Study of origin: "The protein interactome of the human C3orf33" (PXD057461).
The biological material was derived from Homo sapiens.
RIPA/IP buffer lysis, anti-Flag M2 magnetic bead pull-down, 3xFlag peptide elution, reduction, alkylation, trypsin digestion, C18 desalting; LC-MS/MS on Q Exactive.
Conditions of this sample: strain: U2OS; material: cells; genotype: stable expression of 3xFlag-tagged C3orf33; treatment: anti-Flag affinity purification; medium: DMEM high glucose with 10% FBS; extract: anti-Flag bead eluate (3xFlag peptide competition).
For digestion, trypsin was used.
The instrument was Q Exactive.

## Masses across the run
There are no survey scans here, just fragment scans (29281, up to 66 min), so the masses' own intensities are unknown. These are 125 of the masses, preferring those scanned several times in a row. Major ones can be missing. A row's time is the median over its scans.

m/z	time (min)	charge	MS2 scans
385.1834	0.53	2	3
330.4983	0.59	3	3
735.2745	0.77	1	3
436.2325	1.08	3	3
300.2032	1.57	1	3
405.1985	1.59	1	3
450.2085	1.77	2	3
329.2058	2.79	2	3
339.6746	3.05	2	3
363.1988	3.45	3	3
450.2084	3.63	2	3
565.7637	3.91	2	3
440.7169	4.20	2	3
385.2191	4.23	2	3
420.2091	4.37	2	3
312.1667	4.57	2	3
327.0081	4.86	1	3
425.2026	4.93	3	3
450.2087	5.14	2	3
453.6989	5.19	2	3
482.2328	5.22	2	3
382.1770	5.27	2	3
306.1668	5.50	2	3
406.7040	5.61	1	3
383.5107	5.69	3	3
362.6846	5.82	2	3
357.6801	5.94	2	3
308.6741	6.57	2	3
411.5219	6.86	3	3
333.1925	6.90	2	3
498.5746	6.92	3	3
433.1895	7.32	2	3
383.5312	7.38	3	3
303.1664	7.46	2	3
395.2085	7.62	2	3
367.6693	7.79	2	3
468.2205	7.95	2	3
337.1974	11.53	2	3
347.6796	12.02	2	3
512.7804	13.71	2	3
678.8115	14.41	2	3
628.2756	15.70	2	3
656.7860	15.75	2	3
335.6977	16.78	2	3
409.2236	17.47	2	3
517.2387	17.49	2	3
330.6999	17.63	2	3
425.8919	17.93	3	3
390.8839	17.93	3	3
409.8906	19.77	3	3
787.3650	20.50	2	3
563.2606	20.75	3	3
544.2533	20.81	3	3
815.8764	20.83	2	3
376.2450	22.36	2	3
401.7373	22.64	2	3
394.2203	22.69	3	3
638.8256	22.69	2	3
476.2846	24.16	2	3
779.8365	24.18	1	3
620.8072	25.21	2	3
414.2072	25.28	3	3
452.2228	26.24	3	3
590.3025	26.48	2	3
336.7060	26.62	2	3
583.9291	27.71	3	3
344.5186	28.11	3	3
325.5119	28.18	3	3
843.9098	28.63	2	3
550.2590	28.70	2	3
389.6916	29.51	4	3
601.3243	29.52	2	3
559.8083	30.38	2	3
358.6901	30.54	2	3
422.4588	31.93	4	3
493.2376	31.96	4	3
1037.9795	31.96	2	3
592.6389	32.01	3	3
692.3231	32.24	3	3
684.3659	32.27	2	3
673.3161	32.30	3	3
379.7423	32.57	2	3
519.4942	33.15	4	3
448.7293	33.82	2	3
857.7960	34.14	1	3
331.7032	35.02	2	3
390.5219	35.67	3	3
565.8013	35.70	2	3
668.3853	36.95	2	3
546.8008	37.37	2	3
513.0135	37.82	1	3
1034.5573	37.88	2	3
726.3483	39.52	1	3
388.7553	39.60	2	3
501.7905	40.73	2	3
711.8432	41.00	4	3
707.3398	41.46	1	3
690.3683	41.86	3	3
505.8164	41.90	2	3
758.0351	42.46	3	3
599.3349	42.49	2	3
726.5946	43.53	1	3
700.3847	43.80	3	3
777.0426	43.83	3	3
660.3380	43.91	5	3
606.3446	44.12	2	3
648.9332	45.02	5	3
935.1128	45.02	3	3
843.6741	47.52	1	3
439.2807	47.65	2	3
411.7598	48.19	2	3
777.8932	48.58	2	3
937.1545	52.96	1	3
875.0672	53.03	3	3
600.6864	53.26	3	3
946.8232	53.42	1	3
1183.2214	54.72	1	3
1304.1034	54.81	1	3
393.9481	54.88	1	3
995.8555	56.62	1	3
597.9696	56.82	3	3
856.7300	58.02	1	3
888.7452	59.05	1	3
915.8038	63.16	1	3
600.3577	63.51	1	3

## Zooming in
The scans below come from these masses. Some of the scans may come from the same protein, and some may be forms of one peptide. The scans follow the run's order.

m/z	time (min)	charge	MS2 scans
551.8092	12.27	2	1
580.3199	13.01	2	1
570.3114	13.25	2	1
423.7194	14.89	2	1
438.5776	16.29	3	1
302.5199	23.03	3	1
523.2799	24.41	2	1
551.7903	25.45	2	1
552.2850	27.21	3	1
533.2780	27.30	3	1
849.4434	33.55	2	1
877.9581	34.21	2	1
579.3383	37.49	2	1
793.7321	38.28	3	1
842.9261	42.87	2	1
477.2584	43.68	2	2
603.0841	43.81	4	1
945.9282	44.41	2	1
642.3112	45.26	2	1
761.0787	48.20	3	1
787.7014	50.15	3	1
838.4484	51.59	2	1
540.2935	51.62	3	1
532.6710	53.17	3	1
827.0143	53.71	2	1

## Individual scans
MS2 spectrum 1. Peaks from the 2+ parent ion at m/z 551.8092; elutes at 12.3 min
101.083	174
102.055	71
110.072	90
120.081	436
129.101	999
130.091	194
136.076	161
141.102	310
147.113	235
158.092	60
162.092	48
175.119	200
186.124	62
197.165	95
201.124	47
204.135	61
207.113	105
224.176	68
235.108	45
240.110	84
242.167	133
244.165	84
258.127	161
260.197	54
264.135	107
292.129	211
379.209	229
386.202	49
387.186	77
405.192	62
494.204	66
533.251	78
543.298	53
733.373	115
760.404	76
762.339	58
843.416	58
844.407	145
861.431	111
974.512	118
Peptide matches:
  KLQSLEQEK (prob. 0.99)
Ions assigned:
immonium E: 102.055
y1-18: 129.101
y1: 147.113
b2-18: 224.176
y4-18^2: 258.127
y3-18: 386.202
y3-17: 387.186
y4: 533.251
p-17^2: 543.298
y6: 733.373
y7-18: 843.416
y7-17: 844.407
y7: 861.431
y8: 974.512

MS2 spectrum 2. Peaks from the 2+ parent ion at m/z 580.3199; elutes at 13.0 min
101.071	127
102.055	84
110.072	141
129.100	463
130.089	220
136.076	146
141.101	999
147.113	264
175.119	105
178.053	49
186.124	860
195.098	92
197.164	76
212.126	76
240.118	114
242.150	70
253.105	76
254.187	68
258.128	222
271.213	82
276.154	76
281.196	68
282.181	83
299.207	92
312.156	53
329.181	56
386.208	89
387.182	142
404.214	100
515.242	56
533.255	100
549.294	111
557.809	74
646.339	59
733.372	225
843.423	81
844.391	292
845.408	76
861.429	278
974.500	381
Against scan 1, this peptide measures about 57.02 Da heavier. Shared peaks include that scan's y1, y4, y6 and y7.
Peptide matches:
  (cam)-KLQSLEQEK (prob. 0.85)
Ions assigned:
immonium Q: 101.071
immonium E: 102.055
y1-18: 129.100
y1-17: 130.089
y1: 147.113
b1: 186.124
int(LQ): 242.150
y4-18^2: 258.128
a2: 271.213
y2: 276.154
b2-18: 281.196
b2-17: 282.181
b2: 299.207
int(LQS): 329.181
y3-18: 386.208
y3-17: 387.182
y3: 404.214
y4-18: 515.242
y4: 533.255
y5: 646.339
y6: 733.372
y7-18: 843.423
y7: 861.429

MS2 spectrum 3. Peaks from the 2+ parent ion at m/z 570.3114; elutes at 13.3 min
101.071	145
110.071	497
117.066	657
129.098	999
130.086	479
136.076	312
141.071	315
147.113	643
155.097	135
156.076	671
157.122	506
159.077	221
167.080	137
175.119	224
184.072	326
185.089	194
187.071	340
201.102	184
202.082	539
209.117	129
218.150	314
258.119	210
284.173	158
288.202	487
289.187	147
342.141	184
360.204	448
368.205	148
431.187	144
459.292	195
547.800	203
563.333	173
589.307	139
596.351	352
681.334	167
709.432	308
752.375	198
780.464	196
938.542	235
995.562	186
Peptide matches:
  (cam)-SGGTALHVAAAK (prob. 0.60)
Ions assigned:
immonium H: 110.071
a1: 117.066
y1-17: 130.086
y1: 147.113
int(GT): 159.077
b2-18: 184.072
b2: 202.082
y2: 218.150
y3: 289.187
b4-18: 342.141
b5: 431.187
y5: 459.292
y6: 596.351
b7: 681.334
y7: 709.432
y8: 780.464
y10: 938.542
y11: 995.562

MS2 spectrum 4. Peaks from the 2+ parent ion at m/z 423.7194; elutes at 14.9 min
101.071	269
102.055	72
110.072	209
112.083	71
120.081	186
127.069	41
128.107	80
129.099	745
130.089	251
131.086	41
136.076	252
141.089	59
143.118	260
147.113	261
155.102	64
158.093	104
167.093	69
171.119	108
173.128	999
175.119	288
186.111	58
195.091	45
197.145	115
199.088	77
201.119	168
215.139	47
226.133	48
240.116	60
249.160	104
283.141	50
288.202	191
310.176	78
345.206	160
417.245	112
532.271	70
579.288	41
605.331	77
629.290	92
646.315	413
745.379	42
Peptide matches:
  TVNDELR (prob. 0.99)
Ions assigned:
immonium E: 102.055
y1-17: 158.093
a2: 173.128
y1: 175.119
y2: 288.202
y3: 417.245
y4: 532.271
y5-17: 629.290
y5: 646.315
y6: 745.379

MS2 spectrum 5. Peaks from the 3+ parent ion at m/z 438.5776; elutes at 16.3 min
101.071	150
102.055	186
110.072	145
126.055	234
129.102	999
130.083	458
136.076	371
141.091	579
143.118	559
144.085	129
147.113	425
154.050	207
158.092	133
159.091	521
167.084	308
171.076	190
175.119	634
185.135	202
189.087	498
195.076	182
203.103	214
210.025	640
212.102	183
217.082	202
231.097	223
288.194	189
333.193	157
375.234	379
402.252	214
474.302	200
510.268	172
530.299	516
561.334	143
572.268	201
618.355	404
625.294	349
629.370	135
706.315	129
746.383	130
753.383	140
Peptide matches:
  KQEE(cam)LVQQVR (prob. 0.35)
  KQE(cam)ELVQQVR (prob. 0.35)
The doubt is over which residue is modified.
Ions assigned for the leading candidate:
immonium Q: 101.071
immonium E: 102.055
y1-17: 158.092
y1: 175.119
y3: 402.252
y4: 530.299
b4: 572.268
y5: 629.370

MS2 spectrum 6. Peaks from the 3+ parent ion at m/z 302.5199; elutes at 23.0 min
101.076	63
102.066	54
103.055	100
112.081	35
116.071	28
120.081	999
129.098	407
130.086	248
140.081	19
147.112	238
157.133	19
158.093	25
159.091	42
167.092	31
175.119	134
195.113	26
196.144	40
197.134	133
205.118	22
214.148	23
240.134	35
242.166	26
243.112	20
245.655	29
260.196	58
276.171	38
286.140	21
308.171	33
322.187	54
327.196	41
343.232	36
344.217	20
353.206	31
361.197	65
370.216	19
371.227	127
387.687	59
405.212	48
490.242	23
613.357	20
Peptide matches:
  FKELQIK (prob. 0.90)
Ions assigned:
immonium F: 120.081
y1-17: 130.086
y1: 147.112
y2: 260.196
b2: 276.171
y3-17: 371.227
b3: 405.212
y5-17: 613.357

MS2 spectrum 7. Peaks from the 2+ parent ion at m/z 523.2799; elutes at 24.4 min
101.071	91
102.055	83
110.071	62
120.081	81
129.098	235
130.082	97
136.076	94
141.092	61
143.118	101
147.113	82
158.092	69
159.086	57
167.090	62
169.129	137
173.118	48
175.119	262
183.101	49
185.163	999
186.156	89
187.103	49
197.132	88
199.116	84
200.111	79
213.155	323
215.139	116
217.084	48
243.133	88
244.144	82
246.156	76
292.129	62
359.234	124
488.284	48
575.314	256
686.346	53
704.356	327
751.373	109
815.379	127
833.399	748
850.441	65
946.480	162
Peptide matches:
  VLEESELAR (prob. 0.99)
Ions assigned:
immonium E: 102.055
y1-17: 158.092
y1: 175.119
a2: 185.163
int(LE-28): 215.139
int(ES): 217.084
int(LE): 243.133
y2: 246.156
y4: 488.284
y5: 575.314
y6-18: 686.346
y6: 704.356
y7: 833.399
y8: 946.480

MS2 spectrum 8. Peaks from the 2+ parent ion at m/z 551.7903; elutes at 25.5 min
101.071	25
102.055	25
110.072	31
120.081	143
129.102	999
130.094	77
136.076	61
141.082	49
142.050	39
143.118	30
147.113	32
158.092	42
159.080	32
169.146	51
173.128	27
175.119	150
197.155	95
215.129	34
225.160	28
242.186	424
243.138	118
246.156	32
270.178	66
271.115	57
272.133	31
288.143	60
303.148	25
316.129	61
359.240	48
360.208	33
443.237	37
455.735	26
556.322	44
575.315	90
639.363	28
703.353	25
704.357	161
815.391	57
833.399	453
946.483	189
Against scan 7, the neutral mass is about 57.02 Da heavier. The peaks in common include scan 7's y1, y2, y5, y6, y7 and y8.
Peptide matches:
  (cam)-VLEESELAR (prob. 0.85)
Ions assigned:
immonium E: 102.055
a1: 129.102
y1-17: 158.092
y1: 175.119
a2: 242.186
y2: 246.156
b2: 270.178
y3: 359.240
y5: 575.315
y6: 704.357
y7-18: 815.391
y7: 833.399
y8: 946.483

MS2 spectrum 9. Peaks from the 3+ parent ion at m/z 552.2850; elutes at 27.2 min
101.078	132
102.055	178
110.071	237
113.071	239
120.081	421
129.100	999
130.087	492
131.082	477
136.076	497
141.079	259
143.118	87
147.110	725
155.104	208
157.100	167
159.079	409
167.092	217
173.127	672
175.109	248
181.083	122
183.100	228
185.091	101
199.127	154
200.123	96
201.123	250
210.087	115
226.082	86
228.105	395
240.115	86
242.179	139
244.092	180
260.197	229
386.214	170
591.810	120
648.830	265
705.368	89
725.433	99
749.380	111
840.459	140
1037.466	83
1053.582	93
Peptide matches:
  ASSLNENVDH(cam)SALLK (prob. 0.70)
Ions assigned:
immonium E: 102.055
immonium H: 110.071
y1-17: 130.087
a2: 131.082
b2: 159.079
y2: 260.197
y10^2: 591.810
y11^2: 648.830
y12^2: 705.368
y6: 725.433
y7: 840.459
y9: 1053.582

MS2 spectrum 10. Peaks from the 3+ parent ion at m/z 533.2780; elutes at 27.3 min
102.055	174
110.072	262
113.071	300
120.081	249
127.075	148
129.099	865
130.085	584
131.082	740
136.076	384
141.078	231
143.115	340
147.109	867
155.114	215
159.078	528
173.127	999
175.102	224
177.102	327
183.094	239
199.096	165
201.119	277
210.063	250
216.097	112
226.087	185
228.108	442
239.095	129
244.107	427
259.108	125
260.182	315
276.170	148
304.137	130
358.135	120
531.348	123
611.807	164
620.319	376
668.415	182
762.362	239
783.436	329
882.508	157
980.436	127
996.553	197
Peptide matches:
  ASSLNENVDHSALLK (prob. 0.99)
Ions assigned:
immonium E: 102.055
immonium H: 110.072
y1-17: 130.085
a2: 131.082
b2: 159.078
int(NEN): 358.135
y5: 531.348
y11-17^2: 611.807
y11^2: 620.319
y6: 668.415
y7: 783.436
y8: 882.508
y9: 996.553

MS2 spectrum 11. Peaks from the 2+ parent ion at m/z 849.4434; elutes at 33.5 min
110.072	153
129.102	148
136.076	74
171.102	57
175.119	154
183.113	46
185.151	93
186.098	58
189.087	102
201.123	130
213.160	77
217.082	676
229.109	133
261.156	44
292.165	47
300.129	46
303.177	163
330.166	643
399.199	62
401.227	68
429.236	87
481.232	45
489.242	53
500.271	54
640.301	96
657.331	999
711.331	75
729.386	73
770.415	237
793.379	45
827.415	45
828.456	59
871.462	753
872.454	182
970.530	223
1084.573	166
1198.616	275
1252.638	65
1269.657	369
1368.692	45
Peptide matches:
  SELVANNVTLPAGEQR (prob. 0.99)
Ions assigned:
y1: 175.119
int(VT-18): 183.113
a2: 189.087
int(VT): 201.123
int(LV): 213.160
b2: 217.082
int(ANN): 300.129
y2: 303.177
b3: 330.166
int(VANN): 399.199
b4: 429.236
y4: 489.242
b5: 500.271
y6-17: 640.301
y6: 657.331
b7-17: 711.331
y7: 770.415
y8: 871.462
y9: 970.530
y10: 1084.573
y11: 1198.616
y12-17: 1252.638
y12: 1269.657

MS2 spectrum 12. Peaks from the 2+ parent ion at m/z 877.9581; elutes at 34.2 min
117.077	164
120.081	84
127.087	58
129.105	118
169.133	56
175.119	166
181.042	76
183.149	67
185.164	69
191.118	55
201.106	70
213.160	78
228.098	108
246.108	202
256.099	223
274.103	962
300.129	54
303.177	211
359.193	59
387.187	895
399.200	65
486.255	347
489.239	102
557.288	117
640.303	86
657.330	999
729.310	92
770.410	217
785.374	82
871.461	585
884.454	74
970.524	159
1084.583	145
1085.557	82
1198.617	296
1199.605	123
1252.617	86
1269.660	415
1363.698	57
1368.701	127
Against scan 11, this peptide measures about 57.03 Da heavier. The peaks in common include scan 11's y4, y6, y7, y8, y9, y10, y11 and y12. Shifted by that mass: scan 11's b2 to 274.103, b3 to 387.187, b4 to 486.255, b5 to 557.288.
Peptide matches:
  (cam)-SELVANNVTLPAGEQR (prob. 0.65)
  SE(cam)LVANNVTLPAGEQR (prob. 0.10)
The doubt is over which residue is modified.
Ions assigned for the leading candidate:
y1: 175.119
int(LV-28): 185.164
int(LV): 213.160
a2: 246.108
b2: 274.103
int(ANN): 300.129
y2: 303.177
a3: 359.193
b3: 387.187
int(VANN): 399.200
b4: 486.255
y4: 489.239
b5: 557.288
y6-17: 640.303
y6: 657.330
y7: 770.410
b7: 785.374
y8: 871.461
b8: 884.454
y9: 970.524
y10: 1084.583
y11: 1198.617
y12-17: 1252.617
y12: 1269.660
y13: 1368.701

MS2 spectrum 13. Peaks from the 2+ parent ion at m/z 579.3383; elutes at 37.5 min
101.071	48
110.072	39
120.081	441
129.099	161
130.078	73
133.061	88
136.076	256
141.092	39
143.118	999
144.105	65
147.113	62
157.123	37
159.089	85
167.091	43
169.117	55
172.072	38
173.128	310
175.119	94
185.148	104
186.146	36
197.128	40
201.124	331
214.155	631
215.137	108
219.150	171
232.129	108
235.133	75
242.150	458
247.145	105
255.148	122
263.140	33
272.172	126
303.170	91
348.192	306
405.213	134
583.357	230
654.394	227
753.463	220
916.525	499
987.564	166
Peptide matches:
  (cam)-LAYVAPTIPR (prob. 0.85)
Ions assigned:
immonium Y: 136.076
a1: 143.118
y1: 175.119
a2: 214.155
b2: 242.150
y2-17: 255.148
int(YV): 263.140
y2: 272.172
b3: 405.213
y5: 583.357
y6: 654.394
y7: 753.463
y8: 916.525
y9: 987.564

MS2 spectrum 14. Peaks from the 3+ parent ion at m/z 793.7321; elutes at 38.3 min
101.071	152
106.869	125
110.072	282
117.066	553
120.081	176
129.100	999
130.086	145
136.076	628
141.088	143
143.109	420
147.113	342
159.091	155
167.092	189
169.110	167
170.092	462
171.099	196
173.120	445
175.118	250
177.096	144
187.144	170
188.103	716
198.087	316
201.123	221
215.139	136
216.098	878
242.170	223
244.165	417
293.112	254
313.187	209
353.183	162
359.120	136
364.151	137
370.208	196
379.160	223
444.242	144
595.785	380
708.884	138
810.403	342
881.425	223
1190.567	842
Peptide matches:
  (cam)-SAYEAGIQALKPPDAPGPDEAPK (prob. 0.40)
Ions assigned:
immonium Q: 101.071
a1: 117.066
y1-17: 130.086
immonium Y: 136.076
y1: 147.113
a2: 188.103
b2-18: 198.087
b2: 216.098
y2: 244.165
int(YE): 293.112
int(IQA): 313.187
int(AYE): 364.151
int(AGIQ): 370.208
b3: 379.160
y4: 444.242
y12^2: 595.785
y8: 810.403
y9: 881.425
y12: 1190.567

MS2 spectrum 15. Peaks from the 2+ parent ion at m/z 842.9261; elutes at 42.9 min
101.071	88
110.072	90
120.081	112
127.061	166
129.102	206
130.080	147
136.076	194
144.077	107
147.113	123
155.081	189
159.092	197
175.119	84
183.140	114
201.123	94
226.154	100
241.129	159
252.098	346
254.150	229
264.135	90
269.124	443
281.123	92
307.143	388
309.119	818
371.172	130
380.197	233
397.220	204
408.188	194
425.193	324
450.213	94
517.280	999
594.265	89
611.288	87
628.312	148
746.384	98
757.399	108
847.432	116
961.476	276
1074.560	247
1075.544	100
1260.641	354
Peptide matches: no confident match

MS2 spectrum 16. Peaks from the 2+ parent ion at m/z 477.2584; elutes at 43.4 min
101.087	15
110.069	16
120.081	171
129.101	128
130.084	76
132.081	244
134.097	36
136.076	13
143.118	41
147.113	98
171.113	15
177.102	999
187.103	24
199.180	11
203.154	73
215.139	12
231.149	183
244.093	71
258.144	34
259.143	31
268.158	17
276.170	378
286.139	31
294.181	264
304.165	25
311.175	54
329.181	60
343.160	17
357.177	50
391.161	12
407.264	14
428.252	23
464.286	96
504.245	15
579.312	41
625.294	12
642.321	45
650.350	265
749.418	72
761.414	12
Peptide matches:
  (cam)-FVADGIFK (prob. 0.90)
Ions assigned:
immonium F: 120.081
y1-18: 129.101
y1-17: 130.084
int(VA-28): 143.118
y1: 147.113
int(VA): 171.113
a1: 177.102
int(ADG): 244.093
a2: 276.170
int(VAD): 286.139
y2: 294.181
b2: 304.165
int(VADG): 343.160
int(ADGI): 357.177
y3: 407.264
y4: 464.286
y5: 579.312
b6-18: 642.321
y6: 650.350
y7: 749.418

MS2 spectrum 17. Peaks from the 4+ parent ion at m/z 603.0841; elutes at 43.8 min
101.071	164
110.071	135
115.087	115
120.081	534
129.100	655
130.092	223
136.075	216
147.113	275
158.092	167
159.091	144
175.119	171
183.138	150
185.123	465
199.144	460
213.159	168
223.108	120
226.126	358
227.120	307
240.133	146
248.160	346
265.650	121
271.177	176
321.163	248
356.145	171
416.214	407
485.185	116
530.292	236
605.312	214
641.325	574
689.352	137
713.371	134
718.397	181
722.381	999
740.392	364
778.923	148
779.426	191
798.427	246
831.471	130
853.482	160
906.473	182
Peptide matches:
  KESAPQVLLPEEEKIIVEETK (prob. 0.99)
Ions assigned:
immonium Q: 101.071
y1: 147.113
int(VL): 213.159
b2-18: 240.133
y2: 248.160
b6^2: 321.163
int(PEE): 356.145
b4: 416.214
int(PEEE): 485.185
y5: 605.312
b6: 641.325
y12-18^2: 713.371
y6: 718.397
y12^2: 722.381
b7: 740.392
y13^2: 778.923
y13^2 13C: 779.426
b8: 853.482

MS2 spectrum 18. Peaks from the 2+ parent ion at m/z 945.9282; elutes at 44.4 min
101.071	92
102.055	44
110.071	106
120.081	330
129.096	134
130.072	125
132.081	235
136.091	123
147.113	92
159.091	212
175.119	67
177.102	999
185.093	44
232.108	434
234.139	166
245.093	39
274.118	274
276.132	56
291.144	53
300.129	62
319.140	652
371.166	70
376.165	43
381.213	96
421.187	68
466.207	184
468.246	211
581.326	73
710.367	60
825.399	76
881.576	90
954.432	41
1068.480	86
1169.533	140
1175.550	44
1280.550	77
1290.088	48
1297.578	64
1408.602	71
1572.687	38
Peptide matches:
  (cam)-FNFQQTNEDELSFSK (prob. 0.70)
Ions assigned:
immonium Q: 101.071
immonium E: 102.055
immonium F: 120.081
y1: 147.113
a1: 177.102
int(FQ): 276.132
a2: 291.144
b2: 319.140
y3: 381.213
b3: 466.207
y4: 468.246
y5: 581.326
y6: 710.367
y7: 825.399
y8: 954.432
y9: 1068.480
y10: 1169.533
y11-17: 1280.550
y11: 1297.578
y12-17: 1408.602
y13: 1572.687

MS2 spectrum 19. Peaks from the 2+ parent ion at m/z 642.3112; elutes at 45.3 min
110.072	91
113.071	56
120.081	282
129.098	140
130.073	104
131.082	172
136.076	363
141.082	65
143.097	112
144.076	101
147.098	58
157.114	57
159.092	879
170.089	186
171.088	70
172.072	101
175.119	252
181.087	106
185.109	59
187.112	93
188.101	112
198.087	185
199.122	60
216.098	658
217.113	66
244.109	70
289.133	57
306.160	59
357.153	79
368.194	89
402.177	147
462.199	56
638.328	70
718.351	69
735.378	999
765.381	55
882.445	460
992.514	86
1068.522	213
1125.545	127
Peptide matches:
  (cam)-TGWFPSNYVR (prob. 0.85)
Ions assigned:
immonium F: 120.081
a1: 131.082
immonium Y: 136.076
immonium W: 159.092
y1: 175.119
a2: 188.101
b2-18: 198.087
b2: 216.098
int(GW): 244.109
y6^2: 368.194
b3: 402.177
int(PSNY): 462.199
y5: 638.328
y6-17: 718.351
y6: 735.378
y7: 882.445
y8: 1068.522
y9: 1125.545

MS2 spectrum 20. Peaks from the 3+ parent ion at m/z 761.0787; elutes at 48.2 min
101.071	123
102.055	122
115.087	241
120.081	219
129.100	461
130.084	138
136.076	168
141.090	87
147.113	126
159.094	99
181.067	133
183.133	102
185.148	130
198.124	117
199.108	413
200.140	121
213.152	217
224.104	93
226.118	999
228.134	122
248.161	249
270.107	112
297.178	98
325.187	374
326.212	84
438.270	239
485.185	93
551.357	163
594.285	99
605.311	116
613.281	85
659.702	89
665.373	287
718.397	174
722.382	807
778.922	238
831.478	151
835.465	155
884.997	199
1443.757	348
Compared with scan 17, this peptide measures about 128.09 Da lighter. Recurring here: that scan's y1, y2, y5, y6, y12^2 and y13^2.
Peptide matches:
  ESAPQVLLPEEEKIIVEETK (prob. 0.90)
Ions assigned:
immonium Q: 101.071
a1: 102.055
y1-17: 130.084
y1: 147.113
y2: 248.161
b3-18: 270.107
int(PQV): 325.187
int(PQVL): 438.270
int(PEEE): 485.185
int(PQVLL): 551.357
b6-18: 594.285
y5: 605.311
int(PEEEK): 613.281
y17^3: 665.373
y6: 718.397
y12^2: 722.382
y13^2: 778.922
y7: 831.478
y14^2: 835.465
y15^2: 884.997
y12: 1443.757

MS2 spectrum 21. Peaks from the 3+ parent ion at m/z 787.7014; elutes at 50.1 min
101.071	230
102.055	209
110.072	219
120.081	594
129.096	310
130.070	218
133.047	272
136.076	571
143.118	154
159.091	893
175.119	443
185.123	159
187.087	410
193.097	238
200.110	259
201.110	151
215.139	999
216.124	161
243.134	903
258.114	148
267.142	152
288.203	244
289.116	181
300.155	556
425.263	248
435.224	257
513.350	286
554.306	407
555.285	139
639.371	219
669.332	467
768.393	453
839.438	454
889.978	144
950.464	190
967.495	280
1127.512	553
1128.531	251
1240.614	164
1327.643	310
Peptide matches:
  LEGYWGEAQSLC(cam)QAVDEHLR (prob. 0.99)
Ions assigned:
immonium Q: 101.071
immonium E: 102.055
immonium H: 110.072
immonium Y: 136.076
immonium W: 159.091
y1: 175.119
a2: 215.139
b2: 243.134
y2: 288.203
b3: 300.155
y3: 425.263
y4: 554.306
y5: 669.332
y6: 768.393
y7: 839.438
y8-17: 950.464
y8: 967.495
y10: 1240.614
y11: 1327.643

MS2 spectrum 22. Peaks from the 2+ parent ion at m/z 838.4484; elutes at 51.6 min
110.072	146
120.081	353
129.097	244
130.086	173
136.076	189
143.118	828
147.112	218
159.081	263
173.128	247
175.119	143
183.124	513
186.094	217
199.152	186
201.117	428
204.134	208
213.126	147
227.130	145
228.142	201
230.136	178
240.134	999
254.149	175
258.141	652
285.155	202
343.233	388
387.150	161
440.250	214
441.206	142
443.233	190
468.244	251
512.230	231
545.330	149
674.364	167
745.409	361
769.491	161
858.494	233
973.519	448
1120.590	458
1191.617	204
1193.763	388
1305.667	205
Peptide matches:
  LSGLNAFDIAEE(cam)LVK (prob. 0.70)
Ions assigned:
immonium F: 120.081
y1-17: 130.086
y1: 147.112
a2: 173.128
b3-18: 240.134
b3: 258.141
int(GLN): 285.155
int(AEE(cam)): 387.150
b5-17: 468.244
y4: 545.330
y5: 674.364
y6: 745.409
y7: 858.494
y8: 973.519
y9: 1120.590
y10: 1191.617
y11: 1305.667

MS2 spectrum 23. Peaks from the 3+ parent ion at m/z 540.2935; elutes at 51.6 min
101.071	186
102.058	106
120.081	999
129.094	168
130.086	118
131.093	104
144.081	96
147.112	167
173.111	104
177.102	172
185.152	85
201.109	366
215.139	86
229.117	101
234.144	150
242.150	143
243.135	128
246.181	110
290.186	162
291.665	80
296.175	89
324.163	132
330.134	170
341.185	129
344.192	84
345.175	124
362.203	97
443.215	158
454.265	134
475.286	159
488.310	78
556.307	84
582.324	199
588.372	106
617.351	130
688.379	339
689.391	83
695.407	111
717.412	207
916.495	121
Peptide matches:
  LSGLNAFDIAEELVK (prob. 0.99)
Ions assigned:
immonium F: 120.081
y1-17: 130.086
y1: 147.112
y2: 246.181
int(IAEE): 443.215
y4: 488.310
b6: 556.307
y5: 617.351
y6: 688.379
y8: 916.495

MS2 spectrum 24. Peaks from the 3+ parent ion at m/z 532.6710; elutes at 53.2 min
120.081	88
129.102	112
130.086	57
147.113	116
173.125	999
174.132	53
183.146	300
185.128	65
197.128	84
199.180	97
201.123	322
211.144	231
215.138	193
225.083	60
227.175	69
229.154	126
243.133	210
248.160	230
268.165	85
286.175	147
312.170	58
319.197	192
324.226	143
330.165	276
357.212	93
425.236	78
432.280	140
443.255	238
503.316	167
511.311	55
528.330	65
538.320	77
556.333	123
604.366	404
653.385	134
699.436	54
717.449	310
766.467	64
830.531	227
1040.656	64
Peptide matches:
  SLELLPIILTALATK (prob. 0.99)
Ions assigned:
y1-18: 129.102
y1-17: 130.086
y1: 147.113
a2: 173.125
int(AL): 185.128
int(LT-18): 197.128
int(LL-28): 199.180
b2: 201.123
int(LP): 211.144
int(LT): 215.138
int(LL): 227.175
int(LE): 243.133
y2: 248.160
int(LTA-18): 268.165
int(LTA): 286.175
y3: 319.197
int(LLP): 324.226
b3: 330.165
int(TALA): 357.212
b4-18: 425.236
y4: 432.280
y5: 503.316
b5-18: 538.320
b5: 556.333
y6: 604.366
b6: 653.385
y7-18: 699.436
y7: 717.449
b7: 766.467
y8: 830.531

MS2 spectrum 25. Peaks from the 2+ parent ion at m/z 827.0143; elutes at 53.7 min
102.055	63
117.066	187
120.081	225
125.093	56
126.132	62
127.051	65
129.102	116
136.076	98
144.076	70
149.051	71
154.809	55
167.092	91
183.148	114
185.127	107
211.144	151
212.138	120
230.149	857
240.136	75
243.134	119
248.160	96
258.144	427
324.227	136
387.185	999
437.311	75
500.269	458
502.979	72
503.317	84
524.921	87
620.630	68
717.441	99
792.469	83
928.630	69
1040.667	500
Compared with scan 24, the neutral mass is about 57.02 Da heavier. The peaks in common include scan 24's y2, y5 and y7. Moved by the same mass: scan 24's b2 to 258.144, b3 to 387.185.
Peptide matches:
  (cam)-SLELLPIILTALATK (prob. 0.75)
Ions assigned:
immonium E: 102.055
a1: 117.066
y1-18: 129.102
int(LP-28): 183.148
int(AL): 185.127
int(LP): 211.144
a2: 230.149
b2-18: 240.136
int(LE): 243.134
y2: 248.160
b2: 258.144
int(LLP): 324.227
b3: 387.185
int(LLPI): 437.311
b4: 500.269
y5: 503.317
y7: 717.441
y10: 1040.667

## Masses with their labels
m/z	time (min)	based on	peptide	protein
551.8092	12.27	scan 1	KLQSLEQEK	PPP1R9B
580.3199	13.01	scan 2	(cam)-KLQSLEQEK	PPP1R9B
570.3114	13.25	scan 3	(cam)-SGGTALHVAAAK (uncertain)	PPP1R12A, if the peptide is right
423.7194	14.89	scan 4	TVNDELR	EFR3A
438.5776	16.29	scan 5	KQEE(cam)LVQQVR (only a guess)	MBD3, if the peptide is right
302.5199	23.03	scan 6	FKELQIK	PPP1R9B (or a close relative)
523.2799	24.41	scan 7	VLEESELAR	PPP1R9B
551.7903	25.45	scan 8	(cam)-VLEESELAR	PPP1R9B
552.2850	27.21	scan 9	ASSLNENVDH(cam)SALLK (uncertain)	PPP1R9B, if the peptide is right
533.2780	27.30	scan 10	ASSLNENVDHSALLK	PPP1R9B
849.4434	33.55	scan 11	SELVANNVTLPAGEQR	TMPO
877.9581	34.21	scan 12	(cam)-SELVANNVTLPAGEQR (uncertain)	TMPO, if the peptide is right
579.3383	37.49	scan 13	(cam)-LAYVAPTIPR	PPP1R12A
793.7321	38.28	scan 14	(cam)-SAYEAGIQALKPPDAPGPDEAPK (only a guess)	PPP1R9B, if the peptide is right
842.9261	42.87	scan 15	not assigned	-
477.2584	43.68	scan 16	(cam)-FVADGIFK	RPS3
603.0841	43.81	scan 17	KESAPQVLLPEEEKIIVEETK	ARHGEF7 (or a close relative)
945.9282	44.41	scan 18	(cam)-FNFQQTNEDELSFSK (uncertain)	ARHGEF7 (or a close relative), if the peptide is right
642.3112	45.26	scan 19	(cam)-TGWFPSNYVR	ARHGEF7 (or a close relative)
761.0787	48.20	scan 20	ESAPQVLLPEEEKIIVEETK	ARHGEF7 (or a close relative)
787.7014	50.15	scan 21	LEGYWGEAQSLC(cam)QAVDEHLR	PPP1R9B
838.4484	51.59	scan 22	LSGLNAFDIAEE(cam)LVK (uncertain)	MBD3, if the peptide is right
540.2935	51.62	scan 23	LSGLNAFDIAEELVK	MBD3
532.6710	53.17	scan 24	SLELLPIILTALATK	FANCI
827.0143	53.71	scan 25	(cam)-SLELLPIILTALATK (uncertain)	FANCI, if the peptide is right

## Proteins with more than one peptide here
- Scans 1, 2, 6, 7, 8, 10 and 21: 5 peptides of Neurabin-2 (PPP1R9B, Q96SB3). These scans cover residues 98-112, 671-677, 691-699, 723-742 and 782-790 of its 817 residues. 1 of the peptides could also come from a close relative. Scans 9 and 14 may belong here too.
- Scans 17, 19 and 20: 3 peptides of Isoform 1 of Rho guanine nucleotide exchange factor 7 (ARHGEF7, Q14155-1). These scans cover residues 52-61 and 558-578 of its 646 residues. Each could also come from a close relative. Scan 18 may belong here too.